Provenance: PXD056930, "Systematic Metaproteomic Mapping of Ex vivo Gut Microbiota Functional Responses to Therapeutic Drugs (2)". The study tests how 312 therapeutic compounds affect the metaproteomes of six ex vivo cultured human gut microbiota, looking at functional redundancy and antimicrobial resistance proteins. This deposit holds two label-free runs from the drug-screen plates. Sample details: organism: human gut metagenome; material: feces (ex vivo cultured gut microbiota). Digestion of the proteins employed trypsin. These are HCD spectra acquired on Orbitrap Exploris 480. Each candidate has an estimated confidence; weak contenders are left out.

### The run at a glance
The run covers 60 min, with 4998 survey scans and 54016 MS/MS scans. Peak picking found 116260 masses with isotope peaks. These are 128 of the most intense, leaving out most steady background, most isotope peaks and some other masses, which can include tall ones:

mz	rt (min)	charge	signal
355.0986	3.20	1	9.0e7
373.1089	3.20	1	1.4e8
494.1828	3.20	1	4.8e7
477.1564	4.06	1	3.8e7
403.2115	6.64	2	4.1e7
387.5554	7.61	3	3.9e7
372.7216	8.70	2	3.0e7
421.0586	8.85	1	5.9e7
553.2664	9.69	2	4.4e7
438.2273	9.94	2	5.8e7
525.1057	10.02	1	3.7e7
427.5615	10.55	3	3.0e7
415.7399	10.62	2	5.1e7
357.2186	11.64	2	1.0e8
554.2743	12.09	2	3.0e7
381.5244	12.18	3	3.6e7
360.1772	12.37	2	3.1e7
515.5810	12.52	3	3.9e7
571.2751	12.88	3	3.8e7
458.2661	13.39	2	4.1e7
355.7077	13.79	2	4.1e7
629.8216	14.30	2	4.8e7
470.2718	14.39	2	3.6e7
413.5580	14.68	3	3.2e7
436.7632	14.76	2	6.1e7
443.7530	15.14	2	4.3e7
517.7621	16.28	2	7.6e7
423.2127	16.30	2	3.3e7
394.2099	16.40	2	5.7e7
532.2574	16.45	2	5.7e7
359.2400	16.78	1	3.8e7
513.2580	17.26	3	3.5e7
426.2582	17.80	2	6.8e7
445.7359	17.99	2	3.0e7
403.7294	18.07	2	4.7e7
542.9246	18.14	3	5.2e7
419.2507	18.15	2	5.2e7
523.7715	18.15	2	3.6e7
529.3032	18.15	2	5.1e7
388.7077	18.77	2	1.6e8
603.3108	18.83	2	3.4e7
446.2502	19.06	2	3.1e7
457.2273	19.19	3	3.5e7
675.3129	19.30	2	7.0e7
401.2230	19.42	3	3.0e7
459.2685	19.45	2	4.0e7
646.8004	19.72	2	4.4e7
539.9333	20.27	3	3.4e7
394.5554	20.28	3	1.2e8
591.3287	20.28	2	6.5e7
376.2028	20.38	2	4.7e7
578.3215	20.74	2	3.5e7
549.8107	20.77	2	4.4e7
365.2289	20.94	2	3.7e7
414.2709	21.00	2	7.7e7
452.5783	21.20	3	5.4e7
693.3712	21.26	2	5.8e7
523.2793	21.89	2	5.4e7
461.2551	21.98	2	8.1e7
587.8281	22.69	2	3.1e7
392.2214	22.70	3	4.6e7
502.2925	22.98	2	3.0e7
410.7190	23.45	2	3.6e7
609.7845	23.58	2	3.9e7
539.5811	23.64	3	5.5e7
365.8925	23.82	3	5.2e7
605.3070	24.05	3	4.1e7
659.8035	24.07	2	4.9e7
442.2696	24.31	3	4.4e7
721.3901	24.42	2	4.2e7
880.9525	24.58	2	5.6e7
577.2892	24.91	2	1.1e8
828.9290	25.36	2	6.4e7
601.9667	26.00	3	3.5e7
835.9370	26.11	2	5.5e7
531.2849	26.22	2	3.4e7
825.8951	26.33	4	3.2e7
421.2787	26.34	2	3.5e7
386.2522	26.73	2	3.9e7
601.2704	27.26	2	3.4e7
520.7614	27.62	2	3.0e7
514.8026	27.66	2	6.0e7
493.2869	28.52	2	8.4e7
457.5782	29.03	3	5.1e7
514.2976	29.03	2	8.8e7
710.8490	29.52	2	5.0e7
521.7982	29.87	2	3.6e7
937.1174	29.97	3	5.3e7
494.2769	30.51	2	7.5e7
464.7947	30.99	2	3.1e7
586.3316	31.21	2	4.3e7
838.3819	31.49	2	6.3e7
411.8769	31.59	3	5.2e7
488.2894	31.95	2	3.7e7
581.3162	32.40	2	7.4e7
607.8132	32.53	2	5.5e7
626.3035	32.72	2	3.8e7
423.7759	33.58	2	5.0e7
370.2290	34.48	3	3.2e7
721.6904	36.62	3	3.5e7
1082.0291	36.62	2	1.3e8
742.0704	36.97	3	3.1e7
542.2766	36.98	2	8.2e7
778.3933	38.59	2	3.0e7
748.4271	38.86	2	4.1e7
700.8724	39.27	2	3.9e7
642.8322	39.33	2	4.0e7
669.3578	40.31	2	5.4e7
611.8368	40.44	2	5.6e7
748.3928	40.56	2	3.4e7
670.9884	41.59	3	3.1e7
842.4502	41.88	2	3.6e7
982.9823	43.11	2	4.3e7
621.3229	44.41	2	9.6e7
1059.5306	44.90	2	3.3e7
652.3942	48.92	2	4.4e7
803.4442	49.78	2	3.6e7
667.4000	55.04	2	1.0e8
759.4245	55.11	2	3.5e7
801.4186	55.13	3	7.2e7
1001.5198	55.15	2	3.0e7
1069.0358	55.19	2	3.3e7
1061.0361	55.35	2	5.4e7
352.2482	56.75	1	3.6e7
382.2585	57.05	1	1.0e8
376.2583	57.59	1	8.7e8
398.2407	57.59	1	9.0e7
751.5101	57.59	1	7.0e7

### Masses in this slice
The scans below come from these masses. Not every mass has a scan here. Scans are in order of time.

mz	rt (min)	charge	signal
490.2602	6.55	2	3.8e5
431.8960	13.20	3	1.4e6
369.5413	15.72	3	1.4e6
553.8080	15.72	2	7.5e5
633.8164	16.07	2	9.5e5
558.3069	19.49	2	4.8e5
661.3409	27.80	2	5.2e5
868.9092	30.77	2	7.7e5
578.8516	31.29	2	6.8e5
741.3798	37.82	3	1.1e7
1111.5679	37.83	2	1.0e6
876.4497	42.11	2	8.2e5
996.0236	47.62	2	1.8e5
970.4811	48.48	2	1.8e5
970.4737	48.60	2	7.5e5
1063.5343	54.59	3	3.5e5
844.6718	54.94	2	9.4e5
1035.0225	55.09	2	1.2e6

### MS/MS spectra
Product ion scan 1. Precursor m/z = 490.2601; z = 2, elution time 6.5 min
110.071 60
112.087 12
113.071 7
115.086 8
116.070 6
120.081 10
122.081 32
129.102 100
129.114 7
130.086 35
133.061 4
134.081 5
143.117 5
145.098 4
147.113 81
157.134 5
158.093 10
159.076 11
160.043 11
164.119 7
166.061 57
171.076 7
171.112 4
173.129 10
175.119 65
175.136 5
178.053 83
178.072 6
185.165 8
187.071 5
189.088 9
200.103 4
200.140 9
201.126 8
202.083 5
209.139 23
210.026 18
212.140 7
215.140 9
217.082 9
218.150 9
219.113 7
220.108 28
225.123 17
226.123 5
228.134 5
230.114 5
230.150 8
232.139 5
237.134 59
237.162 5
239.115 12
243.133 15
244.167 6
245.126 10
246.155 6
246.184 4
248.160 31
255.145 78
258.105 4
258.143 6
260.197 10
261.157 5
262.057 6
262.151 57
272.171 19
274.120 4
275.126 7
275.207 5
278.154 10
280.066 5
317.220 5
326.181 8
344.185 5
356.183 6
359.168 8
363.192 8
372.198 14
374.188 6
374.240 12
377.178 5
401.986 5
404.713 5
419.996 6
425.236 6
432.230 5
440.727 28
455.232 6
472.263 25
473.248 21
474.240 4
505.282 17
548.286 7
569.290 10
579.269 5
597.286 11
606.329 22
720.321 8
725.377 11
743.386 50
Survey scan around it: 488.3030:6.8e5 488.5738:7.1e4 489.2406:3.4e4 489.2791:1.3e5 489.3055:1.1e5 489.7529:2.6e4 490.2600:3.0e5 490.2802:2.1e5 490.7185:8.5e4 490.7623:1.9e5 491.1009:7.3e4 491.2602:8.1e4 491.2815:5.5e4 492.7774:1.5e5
Ion assignments:
y1-H2O	129.102
y1	147.113
imm. H	110.071
b2	237.134
y7	743.386
y1-NH3	130.086
y8++	440.727
a2	209.139
y6	606.329
y5	505.282
y7++	372.198
y4	374.240
y7-H2O	725.377
y2	260.197
y7-H2O++	363.192
b7	720.321
b3-H2O	356.183
int. GGI	228.134
y3	317.220
Ranked matches:
  VHHTMGGIK (90%)
  VHHTMGGLK (10%)
Mass alone cannot separate the I and L versions.

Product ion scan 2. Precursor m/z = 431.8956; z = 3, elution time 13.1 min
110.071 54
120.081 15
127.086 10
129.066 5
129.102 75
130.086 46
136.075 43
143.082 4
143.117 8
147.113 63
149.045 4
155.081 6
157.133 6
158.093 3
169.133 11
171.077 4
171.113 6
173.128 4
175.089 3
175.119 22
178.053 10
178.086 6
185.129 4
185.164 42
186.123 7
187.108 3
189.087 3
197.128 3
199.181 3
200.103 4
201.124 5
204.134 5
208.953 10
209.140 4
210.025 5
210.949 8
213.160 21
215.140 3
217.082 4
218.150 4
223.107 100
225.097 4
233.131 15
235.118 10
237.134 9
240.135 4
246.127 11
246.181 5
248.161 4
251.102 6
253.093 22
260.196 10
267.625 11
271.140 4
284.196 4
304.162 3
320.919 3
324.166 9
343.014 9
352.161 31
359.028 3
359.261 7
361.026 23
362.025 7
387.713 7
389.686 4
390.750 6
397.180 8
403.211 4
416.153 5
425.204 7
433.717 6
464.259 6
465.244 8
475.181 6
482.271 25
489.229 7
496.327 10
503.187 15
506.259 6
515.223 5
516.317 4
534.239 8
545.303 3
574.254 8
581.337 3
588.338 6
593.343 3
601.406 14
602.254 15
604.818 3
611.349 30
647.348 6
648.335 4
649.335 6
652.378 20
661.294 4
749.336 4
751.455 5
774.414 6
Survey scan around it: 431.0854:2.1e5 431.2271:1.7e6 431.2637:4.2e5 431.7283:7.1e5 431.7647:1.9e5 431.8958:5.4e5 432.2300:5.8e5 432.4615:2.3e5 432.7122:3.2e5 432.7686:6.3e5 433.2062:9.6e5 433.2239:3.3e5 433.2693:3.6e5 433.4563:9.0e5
Ion assignments:
y1-H2O	129.102
y1	147.113
imm. H	110.071
y1-NH3	130.086
b5++	267.625
b6++	324.166
b5	534.239
b4	397.180
b8++	425.204
b9++	489.229
y6	647.348
y2	246.181
b2	225.097
y5	516.317
int. AQA	271.140
b7++	389.686
Ranked matches:
  HSTAHLMAQAVK (99%)

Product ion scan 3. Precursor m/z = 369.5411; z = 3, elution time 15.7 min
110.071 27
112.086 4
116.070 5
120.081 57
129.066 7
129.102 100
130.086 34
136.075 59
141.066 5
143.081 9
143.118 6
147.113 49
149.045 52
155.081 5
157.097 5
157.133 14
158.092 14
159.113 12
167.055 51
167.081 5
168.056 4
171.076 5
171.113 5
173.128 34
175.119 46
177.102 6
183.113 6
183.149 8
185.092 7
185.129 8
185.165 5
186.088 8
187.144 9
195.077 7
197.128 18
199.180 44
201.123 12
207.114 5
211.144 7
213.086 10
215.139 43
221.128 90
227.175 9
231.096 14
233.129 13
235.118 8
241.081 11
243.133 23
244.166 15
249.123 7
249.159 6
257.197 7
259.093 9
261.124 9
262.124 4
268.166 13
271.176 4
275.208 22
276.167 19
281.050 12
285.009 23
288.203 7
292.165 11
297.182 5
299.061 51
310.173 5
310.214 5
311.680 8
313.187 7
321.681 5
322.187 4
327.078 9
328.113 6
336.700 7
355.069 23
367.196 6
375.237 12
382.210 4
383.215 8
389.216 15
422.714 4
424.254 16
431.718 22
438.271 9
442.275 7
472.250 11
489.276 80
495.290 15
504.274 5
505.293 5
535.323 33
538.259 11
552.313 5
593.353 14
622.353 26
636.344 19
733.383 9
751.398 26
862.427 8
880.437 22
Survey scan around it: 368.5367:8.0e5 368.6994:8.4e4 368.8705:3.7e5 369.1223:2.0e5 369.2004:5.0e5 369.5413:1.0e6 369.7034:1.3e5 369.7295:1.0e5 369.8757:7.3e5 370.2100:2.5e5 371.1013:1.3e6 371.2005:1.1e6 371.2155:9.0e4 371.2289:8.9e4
Ion assignments:
y1-H2O	129.102
imm. Y	136.075
y1	147.113
a2	199.180
y1-NH3	130.086
y4	535.323
y5	622.353
y6	751.398
y7-H2O++	431.718
y2	275.208
y7	880.437
int. PYK	389.216
y4++	268.166
b2	227.175
y3	438.271
y6-H2O	733.383
y5++	311.680
y7-H2O	862.427
y2-H2O	257.197
y6-H2O++	367.196
Ranked matches:
  LLEESPYKK (99%)

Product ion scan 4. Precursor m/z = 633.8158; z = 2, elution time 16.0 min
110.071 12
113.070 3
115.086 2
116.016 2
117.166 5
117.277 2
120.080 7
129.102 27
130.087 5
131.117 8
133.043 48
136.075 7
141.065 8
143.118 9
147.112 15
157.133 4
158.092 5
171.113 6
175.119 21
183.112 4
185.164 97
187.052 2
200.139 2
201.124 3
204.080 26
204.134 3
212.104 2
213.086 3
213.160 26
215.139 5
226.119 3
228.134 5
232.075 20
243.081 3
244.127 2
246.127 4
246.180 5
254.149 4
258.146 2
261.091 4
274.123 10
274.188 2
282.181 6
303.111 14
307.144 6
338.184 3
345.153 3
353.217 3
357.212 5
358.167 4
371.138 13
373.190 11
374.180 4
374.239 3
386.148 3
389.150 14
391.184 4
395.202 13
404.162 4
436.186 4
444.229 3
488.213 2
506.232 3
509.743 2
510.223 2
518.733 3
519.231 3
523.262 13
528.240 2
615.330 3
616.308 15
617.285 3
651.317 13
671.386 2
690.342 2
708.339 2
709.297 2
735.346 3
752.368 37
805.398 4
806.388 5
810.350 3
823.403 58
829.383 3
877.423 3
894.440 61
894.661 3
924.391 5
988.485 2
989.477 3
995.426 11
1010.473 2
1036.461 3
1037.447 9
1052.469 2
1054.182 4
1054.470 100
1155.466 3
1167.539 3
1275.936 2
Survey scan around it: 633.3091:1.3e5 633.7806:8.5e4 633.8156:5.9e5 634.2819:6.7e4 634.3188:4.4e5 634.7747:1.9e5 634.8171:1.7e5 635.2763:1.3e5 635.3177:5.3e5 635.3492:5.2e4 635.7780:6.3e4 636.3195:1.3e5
Ion assignments:
y9	1054.470
a2	185.164
y8	894.440
y7	823.403
imm. C(cam)	133.043
y6	752.368
int. C[Carbamidomethyl]A-CO	204.080
b2	213.160
y1	175.119
int. C[Carbamidomethyl]A	232.075
b6	616.308
int. C[Carbamidomethyl]AA	303.111
y5	651.317
y4	523.262
y3	395.202
b3	373.190
int. IC[Carbamidomethyl]	274.123
y9-NH3	1037.447
imm. Y	136.075
y1-NH3	158.092
y7-NH3	806.388
y7-H2O	805.398
int. IC[Carbamidomethyl]-CO	246.127
y9-NH3++	519.231
y8-NH3	877.423
y6-NH3	735.346
y2	338.184
y4-NH3	506.232
y9-H2O++	518.733
y9-H2O	1036.461
b4	444.229
y10	1167.539
int. AAT-H2O	226.119
int. AAT	244.127
Ranked matches:
  VIC[Carbamidomethyl]AATQQGYR (99%)

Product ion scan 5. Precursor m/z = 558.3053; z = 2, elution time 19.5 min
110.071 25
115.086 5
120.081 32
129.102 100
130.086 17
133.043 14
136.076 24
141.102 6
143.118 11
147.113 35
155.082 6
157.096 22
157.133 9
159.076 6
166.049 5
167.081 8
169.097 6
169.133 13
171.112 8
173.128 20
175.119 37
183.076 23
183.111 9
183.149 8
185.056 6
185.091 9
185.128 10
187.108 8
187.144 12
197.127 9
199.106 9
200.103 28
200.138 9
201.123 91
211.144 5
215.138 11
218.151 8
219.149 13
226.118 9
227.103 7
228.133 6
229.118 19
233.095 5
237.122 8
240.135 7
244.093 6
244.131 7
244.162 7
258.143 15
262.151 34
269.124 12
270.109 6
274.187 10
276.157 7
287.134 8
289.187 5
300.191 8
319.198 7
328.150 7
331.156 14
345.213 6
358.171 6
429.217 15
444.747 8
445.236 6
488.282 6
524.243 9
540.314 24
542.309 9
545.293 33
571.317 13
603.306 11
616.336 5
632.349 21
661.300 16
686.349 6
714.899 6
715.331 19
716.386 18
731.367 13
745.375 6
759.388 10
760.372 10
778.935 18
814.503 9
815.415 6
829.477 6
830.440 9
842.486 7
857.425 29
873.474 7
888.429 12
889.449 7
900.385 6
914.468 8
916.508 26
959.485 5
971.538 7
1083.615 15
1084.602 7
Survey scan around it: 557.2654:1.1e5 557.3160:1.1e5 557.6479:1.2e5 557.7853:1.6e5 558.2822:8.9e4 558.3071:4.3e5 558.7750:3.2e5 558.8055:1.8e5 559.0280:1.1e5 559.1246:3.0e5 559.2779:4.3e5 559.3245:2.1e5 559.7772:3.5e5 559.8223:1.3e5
Ion assignments:
y1-H2O	129.102
y2-NH3	201.123
y1	147.113
b2	200.103
y9	916.508
b2-NH3	183.076
y7	716.386
y1-NH3	130.086
b3-H2O	269.124
y6	603.306
y2-H2O	200.138
b3	287.134
y2	218.151
y8	829.477
b3-NH3	270.109
y5	488.282
y3	289.187
Ranked matches:
  AQSIIDQAAAK (99%)
Likely also present: DLEDVPETAK [z=2] - b2 229.118, y3 319.198, y5 545.293, y7 759.388, y8 888.429

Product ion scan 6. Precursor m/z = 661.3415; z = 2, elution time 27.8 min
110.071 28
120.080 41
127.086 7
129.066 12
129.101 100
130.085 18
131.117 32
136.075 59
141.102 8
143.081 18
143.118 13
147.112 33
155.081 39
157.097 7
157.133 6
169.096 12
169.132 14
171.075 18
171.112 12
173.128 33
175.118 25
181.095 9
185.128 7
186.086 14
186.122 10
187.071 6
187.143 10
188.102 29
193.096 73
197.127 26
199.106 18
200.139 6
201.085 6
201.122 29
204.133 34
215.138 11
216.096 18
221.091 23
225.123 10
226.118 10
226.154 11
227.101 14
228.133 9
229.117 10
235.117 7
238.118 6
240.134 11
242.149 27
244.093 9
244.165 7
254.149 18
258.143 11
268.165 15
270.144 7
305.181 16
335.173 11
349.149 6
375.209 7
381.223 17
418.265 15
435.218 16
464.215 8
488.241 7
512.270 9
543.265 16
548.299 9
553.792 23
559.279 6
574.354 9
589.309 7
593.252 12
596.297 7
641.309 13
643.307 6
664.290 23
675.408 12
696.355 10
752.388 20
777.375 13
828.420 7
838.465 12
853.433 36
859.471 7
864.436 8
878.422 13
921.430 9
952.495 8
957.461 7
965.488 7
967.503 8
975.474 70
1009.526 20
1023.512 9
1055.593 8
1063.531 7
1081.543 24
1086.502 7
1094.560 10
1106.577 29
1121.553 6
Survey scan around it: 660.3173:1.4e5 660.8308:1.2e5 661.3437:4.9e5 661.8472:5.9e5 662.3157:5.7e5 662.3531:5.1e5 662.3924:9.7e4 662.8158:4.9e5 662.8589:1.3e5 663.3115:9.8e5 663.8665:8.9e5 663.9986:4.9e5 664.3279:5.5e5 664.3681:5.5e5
Ion assignments:
y1-H2O	129.101
imm. F	120.080
y9	853.433
y1	147.112
y12	1106.577
a2	188.102
y12++	553.792
y11	1009.526
y8	752.388
y1-NH3	130.085
b2	216.096
y3	305.181
y6	548.299
y10	952.495
Ranked matches:
  NTPGVTGFVGSGTK (98%)

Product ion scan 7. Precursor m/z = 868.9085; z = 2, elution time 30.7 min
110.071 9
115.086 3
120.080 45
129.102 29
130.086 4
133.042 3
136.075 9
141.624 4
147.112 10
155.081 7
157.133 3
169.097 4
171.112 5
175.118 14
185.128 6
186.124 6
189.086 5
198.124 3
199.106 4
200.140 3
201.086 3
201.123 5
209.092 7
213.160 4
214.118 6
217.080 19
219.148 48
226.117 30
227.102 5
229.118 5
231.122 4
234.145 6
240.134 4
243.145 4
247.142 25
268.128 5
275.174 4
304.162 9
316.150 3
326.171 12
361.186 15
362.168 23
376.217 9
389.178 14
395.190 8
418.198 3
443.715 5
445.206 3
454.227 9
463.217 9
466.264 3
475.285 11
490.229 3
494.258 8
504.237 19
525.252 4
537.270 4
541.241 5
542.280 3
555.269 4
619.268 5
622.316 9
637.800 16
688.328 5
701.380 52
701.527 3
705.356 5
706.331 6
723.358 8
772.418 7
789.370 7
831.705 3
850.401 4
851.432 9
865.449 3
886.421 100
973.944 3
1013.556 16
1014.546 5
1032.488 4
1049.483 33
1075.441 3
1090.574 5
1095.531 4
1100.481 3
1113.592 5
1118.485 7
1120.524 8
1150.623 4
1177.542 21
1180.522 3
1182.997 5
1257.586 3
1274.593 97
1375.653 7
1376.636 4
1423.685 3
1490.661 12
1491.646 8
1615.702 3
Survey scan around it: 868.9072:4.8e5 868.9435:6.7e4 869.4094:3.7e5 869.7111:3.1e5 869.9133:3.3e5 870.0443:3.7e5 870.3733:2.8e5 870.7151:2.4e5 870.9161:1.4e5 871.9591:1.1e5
Ion assignments:
y8	886.421
y12	1274.593
a2	219.148
imm. F	120.080
y9	1049.483
int. PGA	226.117
b2	247.142
b3	362.168
y11	1177.542
int. DT	217.080
y4	504.237
y12++	637.800
y1	175.118
int. PGAY	389.178
y14	1490.661
int. PGIDA	454.227
y2	304.162
imm. Y	136.075
b4	463.217
y10	1120.524
y13	1375.653
int. PG	155.081
y7	789.370
int. ID	229.118
int. DT-CO	189.086
int. ID-CO	201.123
y5	619.268
y8++	443.715
int. GI	171.112
b7	688.328
y9++	525.252
int. TP	199.106
int. VDT	316.150
int. AE	201.086
b4-H2O	445.206
y12-NH3	1257.586
Ranked matches:
  FVDTPGAYPGIDAEER (99%)

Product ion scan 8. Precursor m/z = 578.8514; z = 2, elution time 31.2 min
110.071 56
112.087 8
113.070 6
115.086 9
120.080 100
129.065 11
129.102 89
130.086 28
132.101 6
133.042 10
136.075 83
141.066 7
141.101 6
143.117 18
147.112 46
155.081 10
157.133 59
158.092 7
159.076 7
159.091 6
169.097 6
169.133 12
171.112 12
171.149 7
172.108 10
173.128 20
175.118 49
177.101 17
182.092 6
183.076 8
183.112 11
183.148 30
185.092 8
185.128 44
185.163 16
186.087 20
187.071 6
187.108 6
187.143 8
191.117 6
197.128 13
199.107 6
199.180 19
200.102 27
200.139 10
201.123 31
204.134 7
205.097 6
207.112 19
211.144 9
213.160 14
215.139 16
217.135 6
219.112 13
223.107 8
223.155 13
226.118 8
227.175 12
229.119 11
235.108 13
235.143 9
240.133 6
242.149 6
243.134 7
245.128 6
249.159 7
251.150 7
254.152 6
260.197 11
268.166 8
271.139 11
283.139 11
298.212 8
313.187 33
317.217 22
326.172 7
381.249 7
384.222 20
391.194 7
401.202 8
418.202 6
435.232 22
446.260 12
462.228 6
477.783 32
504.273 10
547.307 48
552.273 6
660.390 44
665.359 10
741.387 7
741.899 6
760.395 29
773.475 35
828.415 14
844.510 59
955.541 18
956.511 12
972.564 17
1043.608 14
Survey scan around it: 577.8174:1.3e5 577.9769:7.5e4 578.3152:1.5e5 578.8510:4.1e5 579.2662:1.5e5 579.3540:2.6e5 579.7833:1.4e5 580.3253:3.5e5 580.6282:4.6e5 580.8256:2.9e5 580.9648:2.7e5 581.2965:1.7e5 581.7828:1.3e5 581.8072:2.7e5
Ion assignments:
y1-H2O	129.102
y8	844.510
a2	157.133
y5	547.307
y1	147.112
b2	185.128
y6	660.390
y7	773.475
b3	313.187
y9-H2O++	477.783
y1-NH3	130.086
y3	317.217
b4	384.222
y9-NH3	955.541
y9	972.564
y10	1043.608
y4	446.260
y2	260.197
int. AQA	271.139
int. AII	298.212
int. ITEG	401.202
Ranked matches:
  LAQAIITEGLK (99%)

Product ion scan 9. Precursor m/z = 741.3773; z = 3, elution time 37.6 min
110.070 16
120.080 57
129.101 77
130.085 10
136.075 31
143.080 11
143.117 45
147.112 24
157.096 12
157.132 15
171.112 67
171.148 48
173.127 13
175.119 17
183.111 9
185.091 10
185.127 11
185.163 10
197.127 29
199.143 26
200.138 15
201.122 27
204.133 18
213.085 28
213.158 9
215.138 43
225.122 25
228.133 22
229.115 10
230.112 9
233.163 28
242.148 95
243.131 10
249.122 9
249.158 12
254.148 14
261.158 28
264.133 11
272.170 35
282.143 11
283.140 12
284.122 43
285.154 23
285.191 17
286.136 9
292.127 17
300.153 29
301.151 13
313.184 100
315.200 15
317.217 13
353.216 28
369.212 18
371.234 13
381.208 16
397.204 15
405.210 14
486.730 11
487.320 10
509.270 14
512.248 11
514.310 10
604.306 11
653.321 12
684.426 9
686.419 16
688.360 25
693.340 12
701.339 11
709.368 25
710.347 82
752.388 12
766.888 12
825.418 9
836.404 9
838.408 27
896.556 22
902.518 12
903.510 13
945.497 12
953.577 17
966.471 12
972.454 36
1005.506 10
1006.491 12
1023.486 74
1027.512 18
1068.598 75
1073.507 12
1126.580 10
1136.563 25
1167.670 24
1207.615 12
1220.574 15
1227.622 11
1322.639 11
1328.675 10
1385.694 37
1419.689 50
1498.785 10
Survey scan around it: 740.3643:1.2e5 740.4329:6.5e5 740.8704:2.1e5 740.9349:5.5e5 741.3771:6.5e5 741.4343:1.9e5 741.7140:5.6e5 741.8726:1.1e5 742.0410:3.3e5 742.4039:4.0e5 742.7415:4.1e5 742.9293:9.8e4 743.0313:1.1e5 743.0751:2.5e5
Ion assignments:
int. AIG	242.148
y14++	710.347
y10	1023.486
y14	1419.689
a2	215.138
int. PDA	284.122
y2	272.170
imm. Y	136.075
b3	300.153
y8	838.408
y11	1136.563
b2-H2O	225.122
y7	709.368
int. GVQ	285.154
y1	175.119
b4-H2O	381.208
imm. H	110.070
int. LPDA	397.204
b5-H2O	509.270
int. QYL	405.210
y3	371.234
y12	1207.615
y15++	766.888
y9	966.471
y12++	604.306
y13	1322.639
y10++	512.248
b3-H2O	282.143
y14-H2O++	701.339
b2	243.131
Ranked matches:
  ELGVQYLPDAIGQEGGHSVPR (99%)
Likely also present: VVNLGATAIGTTVTTHPEFPAK [z=3] - y1 147.112, b2 199.143, b3 313.184, y3 315.200, y6 688.360, y7 825.418, y9 1027.512, y10 1126.580, y11 1227.622, y12 1328.675, y13 1385.694, y14 1498.785

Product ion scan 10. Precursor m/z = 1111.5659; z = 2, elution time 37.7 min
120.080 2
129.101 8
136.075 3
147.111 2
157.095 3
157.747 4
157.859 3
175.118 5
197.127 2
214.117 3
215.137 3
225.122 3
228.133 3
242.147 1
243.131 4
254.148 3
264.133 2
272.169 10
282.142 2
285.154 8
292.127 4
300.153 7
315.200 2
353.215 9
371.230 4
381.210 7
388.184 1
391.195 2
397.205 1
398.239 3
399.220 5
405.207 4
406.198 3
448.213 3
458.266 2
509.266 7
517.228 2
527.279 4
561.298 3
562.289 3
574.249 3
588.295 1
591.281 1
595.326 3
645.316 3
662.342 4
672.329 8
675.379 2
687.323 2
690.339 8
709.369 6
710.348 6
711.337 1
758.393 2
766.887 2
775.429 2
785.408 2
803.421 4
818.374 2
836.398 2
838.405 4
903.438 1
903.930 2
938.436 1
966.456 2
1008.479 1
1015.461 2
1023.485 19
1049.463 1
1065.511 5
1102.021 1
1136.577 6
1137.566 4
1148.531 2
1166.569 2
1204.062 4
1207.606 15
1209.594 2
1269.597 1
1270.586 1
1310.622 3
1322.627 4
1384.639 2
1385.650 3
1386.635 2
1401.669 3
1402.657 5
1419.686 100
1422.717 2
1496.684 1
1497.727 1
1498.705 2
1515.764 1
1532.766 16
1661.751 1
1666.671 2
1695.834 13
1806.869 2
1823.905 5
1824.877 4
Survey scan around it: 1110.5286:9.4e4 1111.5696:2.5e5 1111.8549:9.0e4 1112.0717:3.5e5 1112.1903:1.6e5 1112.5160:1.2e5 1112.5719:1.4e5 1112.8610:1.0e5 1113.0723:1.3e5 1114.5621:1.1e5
Same neutral mass as scan 9, at another charge and at about the same time. Shared peaks include that scan's y9, y10, y11, y12, y13, y14, y14++ and y15++.
Ion assignments:
y14	1419.686
y10	1023.485
y15	1532.766
y12	1207.606
y16	1695.834
y2	272.169
b6	690.339
b6-H2O	672.329
int. GVQ	285.154
int. GV-CO	129.101
b5-H2O	509.266
b4-H2O	381.210
b3	300.153
y11	1136.577
y7	709.369
y14++	710.348
y14-NH3	1402.657
b4	399.220
y17	1823.905
y1	175.118
y3	371.230
b5	527.279
y8	838.405
y13	1322.627
b7	803.421
a6	662.342
int. QY	292.127
int. QYL	405.207
b2	243.131
a2	215.137
b2-H2O	225.122
int. LGVQ	398.239
int. VQ	228.133
int. GVQY	448.213
int. GV	157.095
imm. Y	136.075
y5	595.326
y14-H2O	1401.669
y4	458.266
y17-NH3	1806.869
a7	775.429
y17-NH3++	903.930
y9	966.456
b7-H2O	785.408
int. QY-CO	264.133
b3-H2O	282.142
y15++	766.887
int. VQY	391.195
int. VP	197.127
y17-H2O++	903.438
int. LPDA	397.205
y15-NH3	1515.764
int. AIG	242.147
Ranked matches:
  ELGVQYLPDAIGQEGGHSVPR (99%)

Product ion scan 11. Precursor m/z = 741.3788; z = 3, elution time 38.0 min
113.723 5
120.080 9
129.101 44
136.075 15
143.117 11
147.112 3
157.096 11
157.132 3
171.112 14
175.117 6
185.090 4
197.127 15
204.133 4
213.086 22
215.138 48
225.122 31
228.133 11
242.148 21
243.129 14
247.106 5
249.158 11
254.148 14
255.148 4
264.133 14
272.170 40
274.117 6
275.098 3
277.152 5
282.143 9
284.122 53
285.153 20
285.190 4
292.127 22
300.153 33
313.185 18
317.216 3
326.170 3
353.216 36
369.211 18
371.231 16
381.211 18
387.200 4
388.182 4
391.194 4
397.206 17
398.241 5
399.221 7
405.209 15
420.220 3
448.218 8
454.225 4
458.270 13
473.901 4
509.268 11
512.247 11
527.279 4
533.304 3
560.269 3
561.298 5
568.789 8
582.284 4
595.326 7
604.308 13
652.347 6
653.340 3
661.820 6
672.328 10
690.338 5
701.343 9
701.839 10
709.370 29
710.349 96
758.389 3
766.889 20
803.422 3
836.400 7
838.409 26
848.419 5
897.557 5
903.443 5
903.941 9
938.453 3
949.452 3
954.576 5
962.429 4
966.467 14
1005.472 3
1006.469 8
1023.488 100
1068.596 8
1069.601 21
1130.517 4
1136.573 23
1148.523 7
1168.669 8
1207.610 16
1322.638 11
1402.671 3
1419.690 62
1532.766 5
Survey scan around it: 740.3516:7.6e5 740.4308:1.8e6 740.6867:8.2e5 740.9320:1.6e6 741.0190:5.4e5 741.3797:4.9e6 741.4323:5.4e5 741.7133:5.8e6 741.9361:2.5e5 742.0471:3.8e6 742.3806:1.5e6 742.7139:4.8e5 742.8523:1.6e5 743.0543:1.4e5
The same neutral mass as scan 10, in a different charge state and at about the same time. The peaks in common include scan 10's y10, y11, y12, y13, y14, y14++, y15 and y15++.
Ion assignments:
y10	1023.488
y14++	710.349
y14	1419.690
int. PDA	284.122
a2	215.138
int. GV-CO	129.101
y2	272.170
b3	300.153
b2-H2O	225.122
y7	709.370
y8	838.409
y11	1136.573
int. PD	213.086
int. QY	292.127
int. AIG	242.148
int. GVQ	285.153
y15++	766.889
b4-H2O	381.211
int. LPDA	397.206
y12	1207.610
imm. Y	136.075
int. QYL	405.209
int. VP	197.127
int. QY-CO	264.133
y9	966.467
int. LG	171.112
b2	243.129
y12++	604.308
y4	458.270
y10++	512.247
b5-H2O	509.268
int. LG-CO	143.117
int. VQ	228.133
y13	1322.638
int. YL-CO	249.158
int. GV	157.096
y14-NH3++	701.839
b6-H2O	672.328
y17-NH3++	903.941
y14-H2O++	701.343
b3-H2O	282.143
int. GVQY	448.218
y11++	568.789
y10-NH3	1006.469
b4	399.221
y5	595.326
y6	652.347
y13++	661.820
y1	175.117
y17-H2O++	903.443
b6	690.338
int. YL	277.152
y16++	848.419
y15	1532.766
int. PDAIG	454.225
int. PDAIGQ	582.284
int. PD-CO	185.090
b5	527.279
int. VQY	391.194
y14-NH3	1402.671
int. LPD	326.170
y10-H2O	1005.472
b7	803.422
Ranked matches:
  ELGVQYLPDAIGQEGGHSVPR (99%)

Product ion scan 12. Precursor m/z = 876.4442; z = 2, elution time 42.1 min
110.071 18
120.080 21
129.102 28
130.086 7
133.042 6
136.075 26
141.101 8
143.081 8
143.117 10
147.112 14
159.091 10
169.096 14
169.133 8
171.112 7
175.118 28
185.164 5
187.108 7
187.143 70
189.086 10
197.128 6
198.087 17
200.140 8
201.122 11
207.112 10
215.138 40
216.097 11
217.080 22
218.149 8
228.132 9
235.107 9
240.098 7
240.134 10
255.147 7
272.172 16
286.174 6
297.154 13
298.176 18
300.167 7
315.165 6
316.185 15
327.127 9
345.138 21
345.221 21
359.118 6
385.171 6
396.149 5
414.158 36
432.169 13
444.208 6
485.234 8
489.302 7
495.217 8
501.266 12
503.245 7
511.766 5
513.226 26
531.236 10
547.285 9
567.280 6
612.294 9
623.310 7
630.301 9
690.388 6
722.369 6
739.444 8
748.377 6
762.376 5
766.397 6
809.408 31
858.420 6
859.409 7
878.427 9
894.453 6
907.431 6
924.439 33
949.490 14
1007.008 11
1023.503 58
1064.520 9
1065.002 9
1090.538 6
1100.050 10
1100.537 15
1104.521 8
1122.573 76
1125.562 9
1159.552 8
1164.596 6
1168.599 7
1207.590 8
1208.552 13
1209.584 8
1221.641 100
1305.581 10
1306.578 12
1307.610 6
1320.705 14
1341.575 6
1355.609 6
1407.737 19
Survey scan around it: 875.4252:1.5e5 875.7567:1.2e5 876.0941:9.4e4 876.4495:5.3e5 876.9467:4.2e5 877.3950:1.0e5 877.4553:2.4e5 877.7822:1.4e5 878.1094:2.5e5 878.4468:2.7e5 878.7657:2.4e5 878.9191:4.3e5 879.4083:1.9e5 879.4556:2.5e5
Ion assignments:
y11	1221.641
y10	1122.573
y9	1023.503
b4-H2O	414.158
y8	924.439
y7	809.408
y1	175.118
imm. Y	136.075
b5-H2O	513.226
b2	217.080
b3	345.138
y3	345.221
y13	1407.737
int. QS-H2O	198.087
y12	1320.705
int. SV-H2O	169.096
int. QSV-H2O	297.154
b4	432.169
int. QS	216.097
b5	531.236
int. AV-CO	143.117
a2	189.086
b3-H2O	327.127
b6	630.301
b6-H2O	612.294
y9-H2O++	503.245
y5	623.310
int. AV	171.112
int. SV	187.108
int. EQSV	444.208
int. SVV	286.174
int. QSV	315.165
y6	722.369
Ranked matches:
  SEQSVVVVDSVYDAVR (99%)

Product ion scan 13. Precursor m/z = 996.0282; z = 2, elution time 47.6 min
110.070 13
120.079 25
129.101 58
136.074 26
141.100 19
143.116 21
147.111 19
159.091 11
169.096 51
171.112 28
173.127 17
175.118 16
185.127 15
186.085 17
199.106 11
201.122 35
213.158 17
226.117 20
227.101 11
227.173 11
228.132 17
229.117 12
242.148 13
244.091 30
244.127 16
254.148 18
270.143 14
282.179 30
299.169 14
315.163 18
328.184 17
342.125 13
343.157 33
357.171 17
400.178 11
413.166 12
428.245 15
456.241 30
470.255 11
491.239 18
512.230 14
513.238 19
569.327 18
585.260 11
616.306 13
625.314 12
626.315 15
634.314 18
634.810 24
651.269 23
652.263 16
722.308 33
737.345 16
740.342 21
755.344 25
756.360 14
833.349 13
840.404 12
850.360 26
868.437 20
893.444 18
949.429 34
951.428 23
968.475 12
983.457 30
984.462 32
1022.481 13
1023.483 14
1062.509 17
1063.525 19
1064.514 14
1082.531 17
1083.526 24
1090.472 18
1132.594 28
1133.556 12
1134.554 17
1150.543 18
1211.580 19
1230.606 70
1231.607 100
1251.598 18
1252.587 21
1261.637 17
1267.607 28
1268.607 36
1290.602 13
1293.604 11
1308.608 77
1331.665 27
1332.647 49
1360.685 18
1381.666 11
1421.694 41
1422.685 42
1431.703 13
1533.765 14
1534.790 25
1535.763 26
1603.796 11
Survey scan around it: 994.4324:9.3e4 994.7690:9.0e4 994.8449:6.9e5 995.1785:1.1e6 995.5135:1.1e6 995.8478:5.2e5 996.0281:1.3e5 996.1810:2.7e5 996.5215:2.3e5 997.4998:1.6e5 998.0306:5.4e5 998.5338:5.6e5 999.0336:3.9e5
Ion assignments:
y12	1308.608
y13	1421.694
b4	343.157
b3	244.091
b5	456.241
imm. F	120.079
y14	1534.790
y8	893.444
y10	1150.543
a4	315.163
y11	1251.598
b6	569.327
y6	737.345
a5	428.245
y9 isotope	1023.483
y12-H2O	1290.602
y9	1022.481
Ranked matches:
  GADVLLLGTQEGVQTFERG via the M+1 peak (90%)

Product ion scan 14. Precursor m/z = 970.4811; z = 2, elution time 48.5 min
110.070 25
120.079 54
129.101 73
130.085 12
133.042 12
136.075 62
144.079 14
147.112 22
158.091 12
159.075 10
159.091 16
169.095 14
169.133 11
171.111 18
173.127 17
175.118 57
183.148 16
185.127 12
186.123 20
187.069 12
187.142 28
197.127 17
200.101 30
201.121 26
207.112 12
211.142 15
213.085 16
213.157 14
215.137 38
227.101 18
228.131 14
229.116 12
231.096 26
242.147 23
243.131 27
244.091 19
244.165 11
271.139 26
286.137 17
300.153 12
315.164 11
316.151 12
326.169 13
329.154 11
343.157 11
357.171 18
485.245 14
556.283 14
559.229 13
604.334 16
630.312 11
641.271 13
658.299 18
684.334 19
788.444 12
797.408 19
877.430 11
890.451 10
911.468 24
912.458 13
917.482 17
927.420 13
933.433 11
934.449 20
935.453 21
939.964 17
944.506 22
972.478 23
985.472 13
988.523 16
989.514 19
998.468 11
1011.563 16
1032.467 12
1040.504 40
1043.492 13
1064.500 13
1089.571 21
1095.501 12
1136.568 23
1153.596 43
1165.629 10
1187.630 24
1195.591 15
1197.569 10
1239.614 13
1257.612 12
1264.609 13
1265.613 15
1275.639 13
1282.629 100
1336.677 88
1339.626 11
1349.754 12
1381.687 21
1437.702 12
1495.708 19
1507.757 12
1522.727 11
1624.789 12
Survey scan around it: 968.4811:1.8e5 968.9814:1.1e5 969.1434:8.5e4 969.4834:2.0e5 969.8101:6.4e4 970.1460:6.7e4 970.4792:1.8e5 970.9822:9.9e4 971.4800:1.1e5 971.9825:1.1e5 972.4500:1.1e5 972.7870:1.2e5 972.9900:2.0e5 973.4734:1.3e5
Ion assignments:
y10	1282.629
imm. Y	136.075
y1	175.118
imm. F	120.079
y9	1153.596
y8	1040.504
y7	911.468
y9-NH3	1136.568
y11	1381.687
y5	684.334
int. IEN	357.171
b6	658.299
y10-NH3	1265.613
y4	556.283
y3	485.245
b5	559.229
y10-H2O	1264.609
b6-NH3	641.271
y13	1624.789
b3	316.151
y1-NH3	158.091
int. ENV	343.157
Ranked matches:
  SDIENVEIENLQAFYR (90%)

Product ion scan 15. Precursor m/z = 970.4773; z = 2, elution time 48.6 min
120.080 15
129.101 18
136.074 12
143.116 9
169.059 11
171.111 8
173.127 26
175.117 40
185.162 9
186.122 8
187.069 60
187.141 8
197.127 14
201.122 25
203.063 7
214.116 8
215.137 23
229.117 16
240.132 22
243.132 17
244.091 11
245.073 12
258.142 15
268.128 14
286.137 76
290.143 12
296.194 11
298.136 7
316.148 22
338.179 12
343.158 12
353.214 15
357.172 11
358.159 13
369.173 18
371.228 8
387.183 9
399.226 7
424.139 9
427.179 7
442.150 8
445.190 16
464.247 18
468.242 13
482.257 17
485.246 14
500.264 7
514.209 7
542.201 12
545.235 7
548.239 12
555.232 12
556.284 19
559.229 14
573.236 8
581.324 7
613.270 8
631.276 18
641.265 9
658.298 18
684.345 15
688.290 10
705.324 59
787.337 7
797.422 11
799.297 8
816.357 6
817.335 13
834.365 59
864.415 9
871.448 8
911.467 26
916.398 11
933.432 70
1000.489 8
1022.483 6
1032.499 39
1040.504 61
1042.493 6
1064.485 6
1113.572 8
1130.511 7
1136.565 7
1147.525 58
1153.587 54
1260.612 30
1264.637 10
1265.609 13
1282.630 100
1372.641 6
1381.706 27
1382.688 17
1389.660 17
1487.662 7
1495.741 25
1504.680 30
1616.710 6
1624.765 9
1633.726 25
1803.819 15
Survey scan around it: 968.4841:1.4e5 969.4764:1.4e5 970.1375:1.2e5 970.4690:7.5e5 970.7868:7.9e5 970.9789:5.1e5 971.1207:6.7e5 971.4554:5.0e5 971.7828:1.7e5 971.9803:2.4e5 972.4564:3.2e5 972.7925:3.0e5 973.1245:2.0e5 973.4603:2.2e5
Same precursor as scan 14 and at about the same time. Recurring here: scan 14's y4, y5, y7, y8, y9, y10, y11 and y13.
Ion assignments:
y10	1282.630
y8	1040.504
y9	1153.587
y1	175.117
y11	1381.706
y7	911.467
y12	1495.741
b3	316.148
y4	556.284
b6	658.298
b4	445.190
y5	684.345
imm. F	120.080
b5	559.229
y3	485.246
y10-NH3	1265.609
int. DIE	358.159
y2	338.179
imm. Y	136.074
int. ENV	343.158
b5-NH3	542.201
y6	797.422
int. IEN	357.172
y10-H2O	1264.637
b6-NH3	641.265
y13	1624.765
b4-H2O	427.179
b7	787.337
b2	203.063
y9-NH3	1136.565
b3-H2O	298.136
y8-H2O	1022.483
Ranked matches:
  SDIENVEIENLQAFYR (99%)

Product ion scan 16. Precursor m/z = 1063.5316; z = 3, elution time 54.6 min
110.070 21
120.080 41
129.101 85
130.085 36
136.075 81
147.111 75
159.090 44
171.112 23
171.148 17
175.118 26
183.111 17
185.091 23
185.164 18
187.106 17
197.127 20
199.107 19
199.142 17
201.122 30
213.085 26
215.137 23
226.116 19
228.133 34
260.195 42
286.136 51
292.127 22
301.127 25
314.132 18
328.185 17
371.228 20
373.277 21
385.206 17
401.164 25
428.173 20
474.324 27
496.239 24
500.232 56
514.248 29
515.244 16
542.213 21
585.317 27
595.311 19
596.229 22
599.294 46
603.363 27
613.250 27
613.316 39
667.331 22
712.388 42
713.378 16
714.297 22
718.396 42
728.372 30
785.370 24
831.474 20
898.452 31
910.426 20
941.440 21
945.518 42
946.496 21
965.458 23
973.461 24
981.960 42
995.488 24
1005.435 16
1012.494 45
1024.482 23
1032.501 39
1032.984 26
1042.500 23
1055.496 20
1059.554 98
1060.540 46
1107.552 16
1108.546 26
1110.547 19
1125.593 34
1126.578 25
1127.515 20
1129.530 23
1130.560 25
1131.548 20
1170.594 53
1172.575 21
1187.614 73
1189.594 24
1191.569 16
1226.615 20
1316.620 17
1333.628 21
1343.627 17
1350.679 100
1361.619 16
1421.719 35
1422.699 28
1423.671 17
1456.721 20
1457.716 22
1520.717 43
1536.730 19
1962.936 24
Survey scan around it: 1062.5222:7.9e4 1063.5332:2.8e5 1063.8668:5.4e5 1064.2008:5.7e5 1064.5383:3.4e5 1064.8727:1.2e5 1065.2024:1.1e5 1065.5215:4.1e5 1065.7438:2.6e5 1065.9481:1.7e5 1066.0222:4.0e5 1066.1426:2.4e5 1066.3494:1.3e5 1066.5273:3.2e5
Ion assignments:
y11	1350.679
y9	1059.554
y1-H2O	129.101
imm. Y	136.075
y1	147.111
y10	1187.614
y10-NH3	1170.594
b3	286.136
b9	1012.494
imm. W	159.090
y17++	981.960
y8	945.518
y2	260.195
y6	718.396
b7	712.388
b6	613.316
y18++	1032.501
y1-NH3	130.085
y12	1421.719
b10	1125.593
int. NI	228.133
b8	898.452
b5	514.248
y4	474.324
y5	603.363
int. PSENNA	613.250
y10-H2O++	585.317
b10-NH3	1108.546
int. GDID	401.164
int. WN	301.127
b5-H2O	496.239
y17-NH3++	973.461
b9-NH3	995.488
y17	1962.936
b2	171.112
int. IT	215.137
int. PS	185.091
int. YQ	292.127
y11-NH3++	667.331
y11-NH3	1333.628
y3	373.277
int. PSENN	542.213
int. IT-H2O	197.127
b11	1226.615
int. PSEN	428.173
y7	831.474
b6-H2O	595.311
int. TP	199.107
int. PSE	314.132
int. IDV	328.185
int. VV-CO	171.148
int. VV	199.142
Ranked matches:
  IGDIDVVWNITPSENNAYQNNLDETLLK (99%)

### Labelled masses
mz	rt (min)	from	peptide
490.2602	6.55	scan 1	VHHTMGGIK
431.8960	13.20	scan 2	HSTAHLMAQAVK
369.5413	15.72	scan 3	LLEESPYKK
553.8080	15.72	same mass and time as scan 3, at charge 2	LLEESPYKK
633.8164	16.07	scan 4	VIC[Carbamidomethyl]AATQQGYR
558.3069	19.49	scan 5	AQSIIDQAAAK
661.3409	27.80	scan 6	NTPGVTGFVGSGTK
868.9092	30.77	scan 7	FVDTPGAYPGIDAEER
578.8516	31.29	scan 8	LAQAIITEGLK
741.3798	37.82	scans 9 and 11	ELGVQYLPDAIGQEGGHSVPR
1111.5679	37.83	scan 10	ELGVQYLPDAIGQEGGHSVPR
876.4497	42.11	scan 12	SEQSVVVVDSVYDAVR
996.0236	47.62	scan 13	GADVLLLGTQEGVQTFERG via the M+1 peak
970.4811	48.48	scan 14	SDIENVEIENLQAFYR
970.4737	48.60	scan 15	SDIENVEIENLQAFYR
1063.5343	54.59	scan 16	IGDIDVVWNITPSENNAYQNNLDETLLK
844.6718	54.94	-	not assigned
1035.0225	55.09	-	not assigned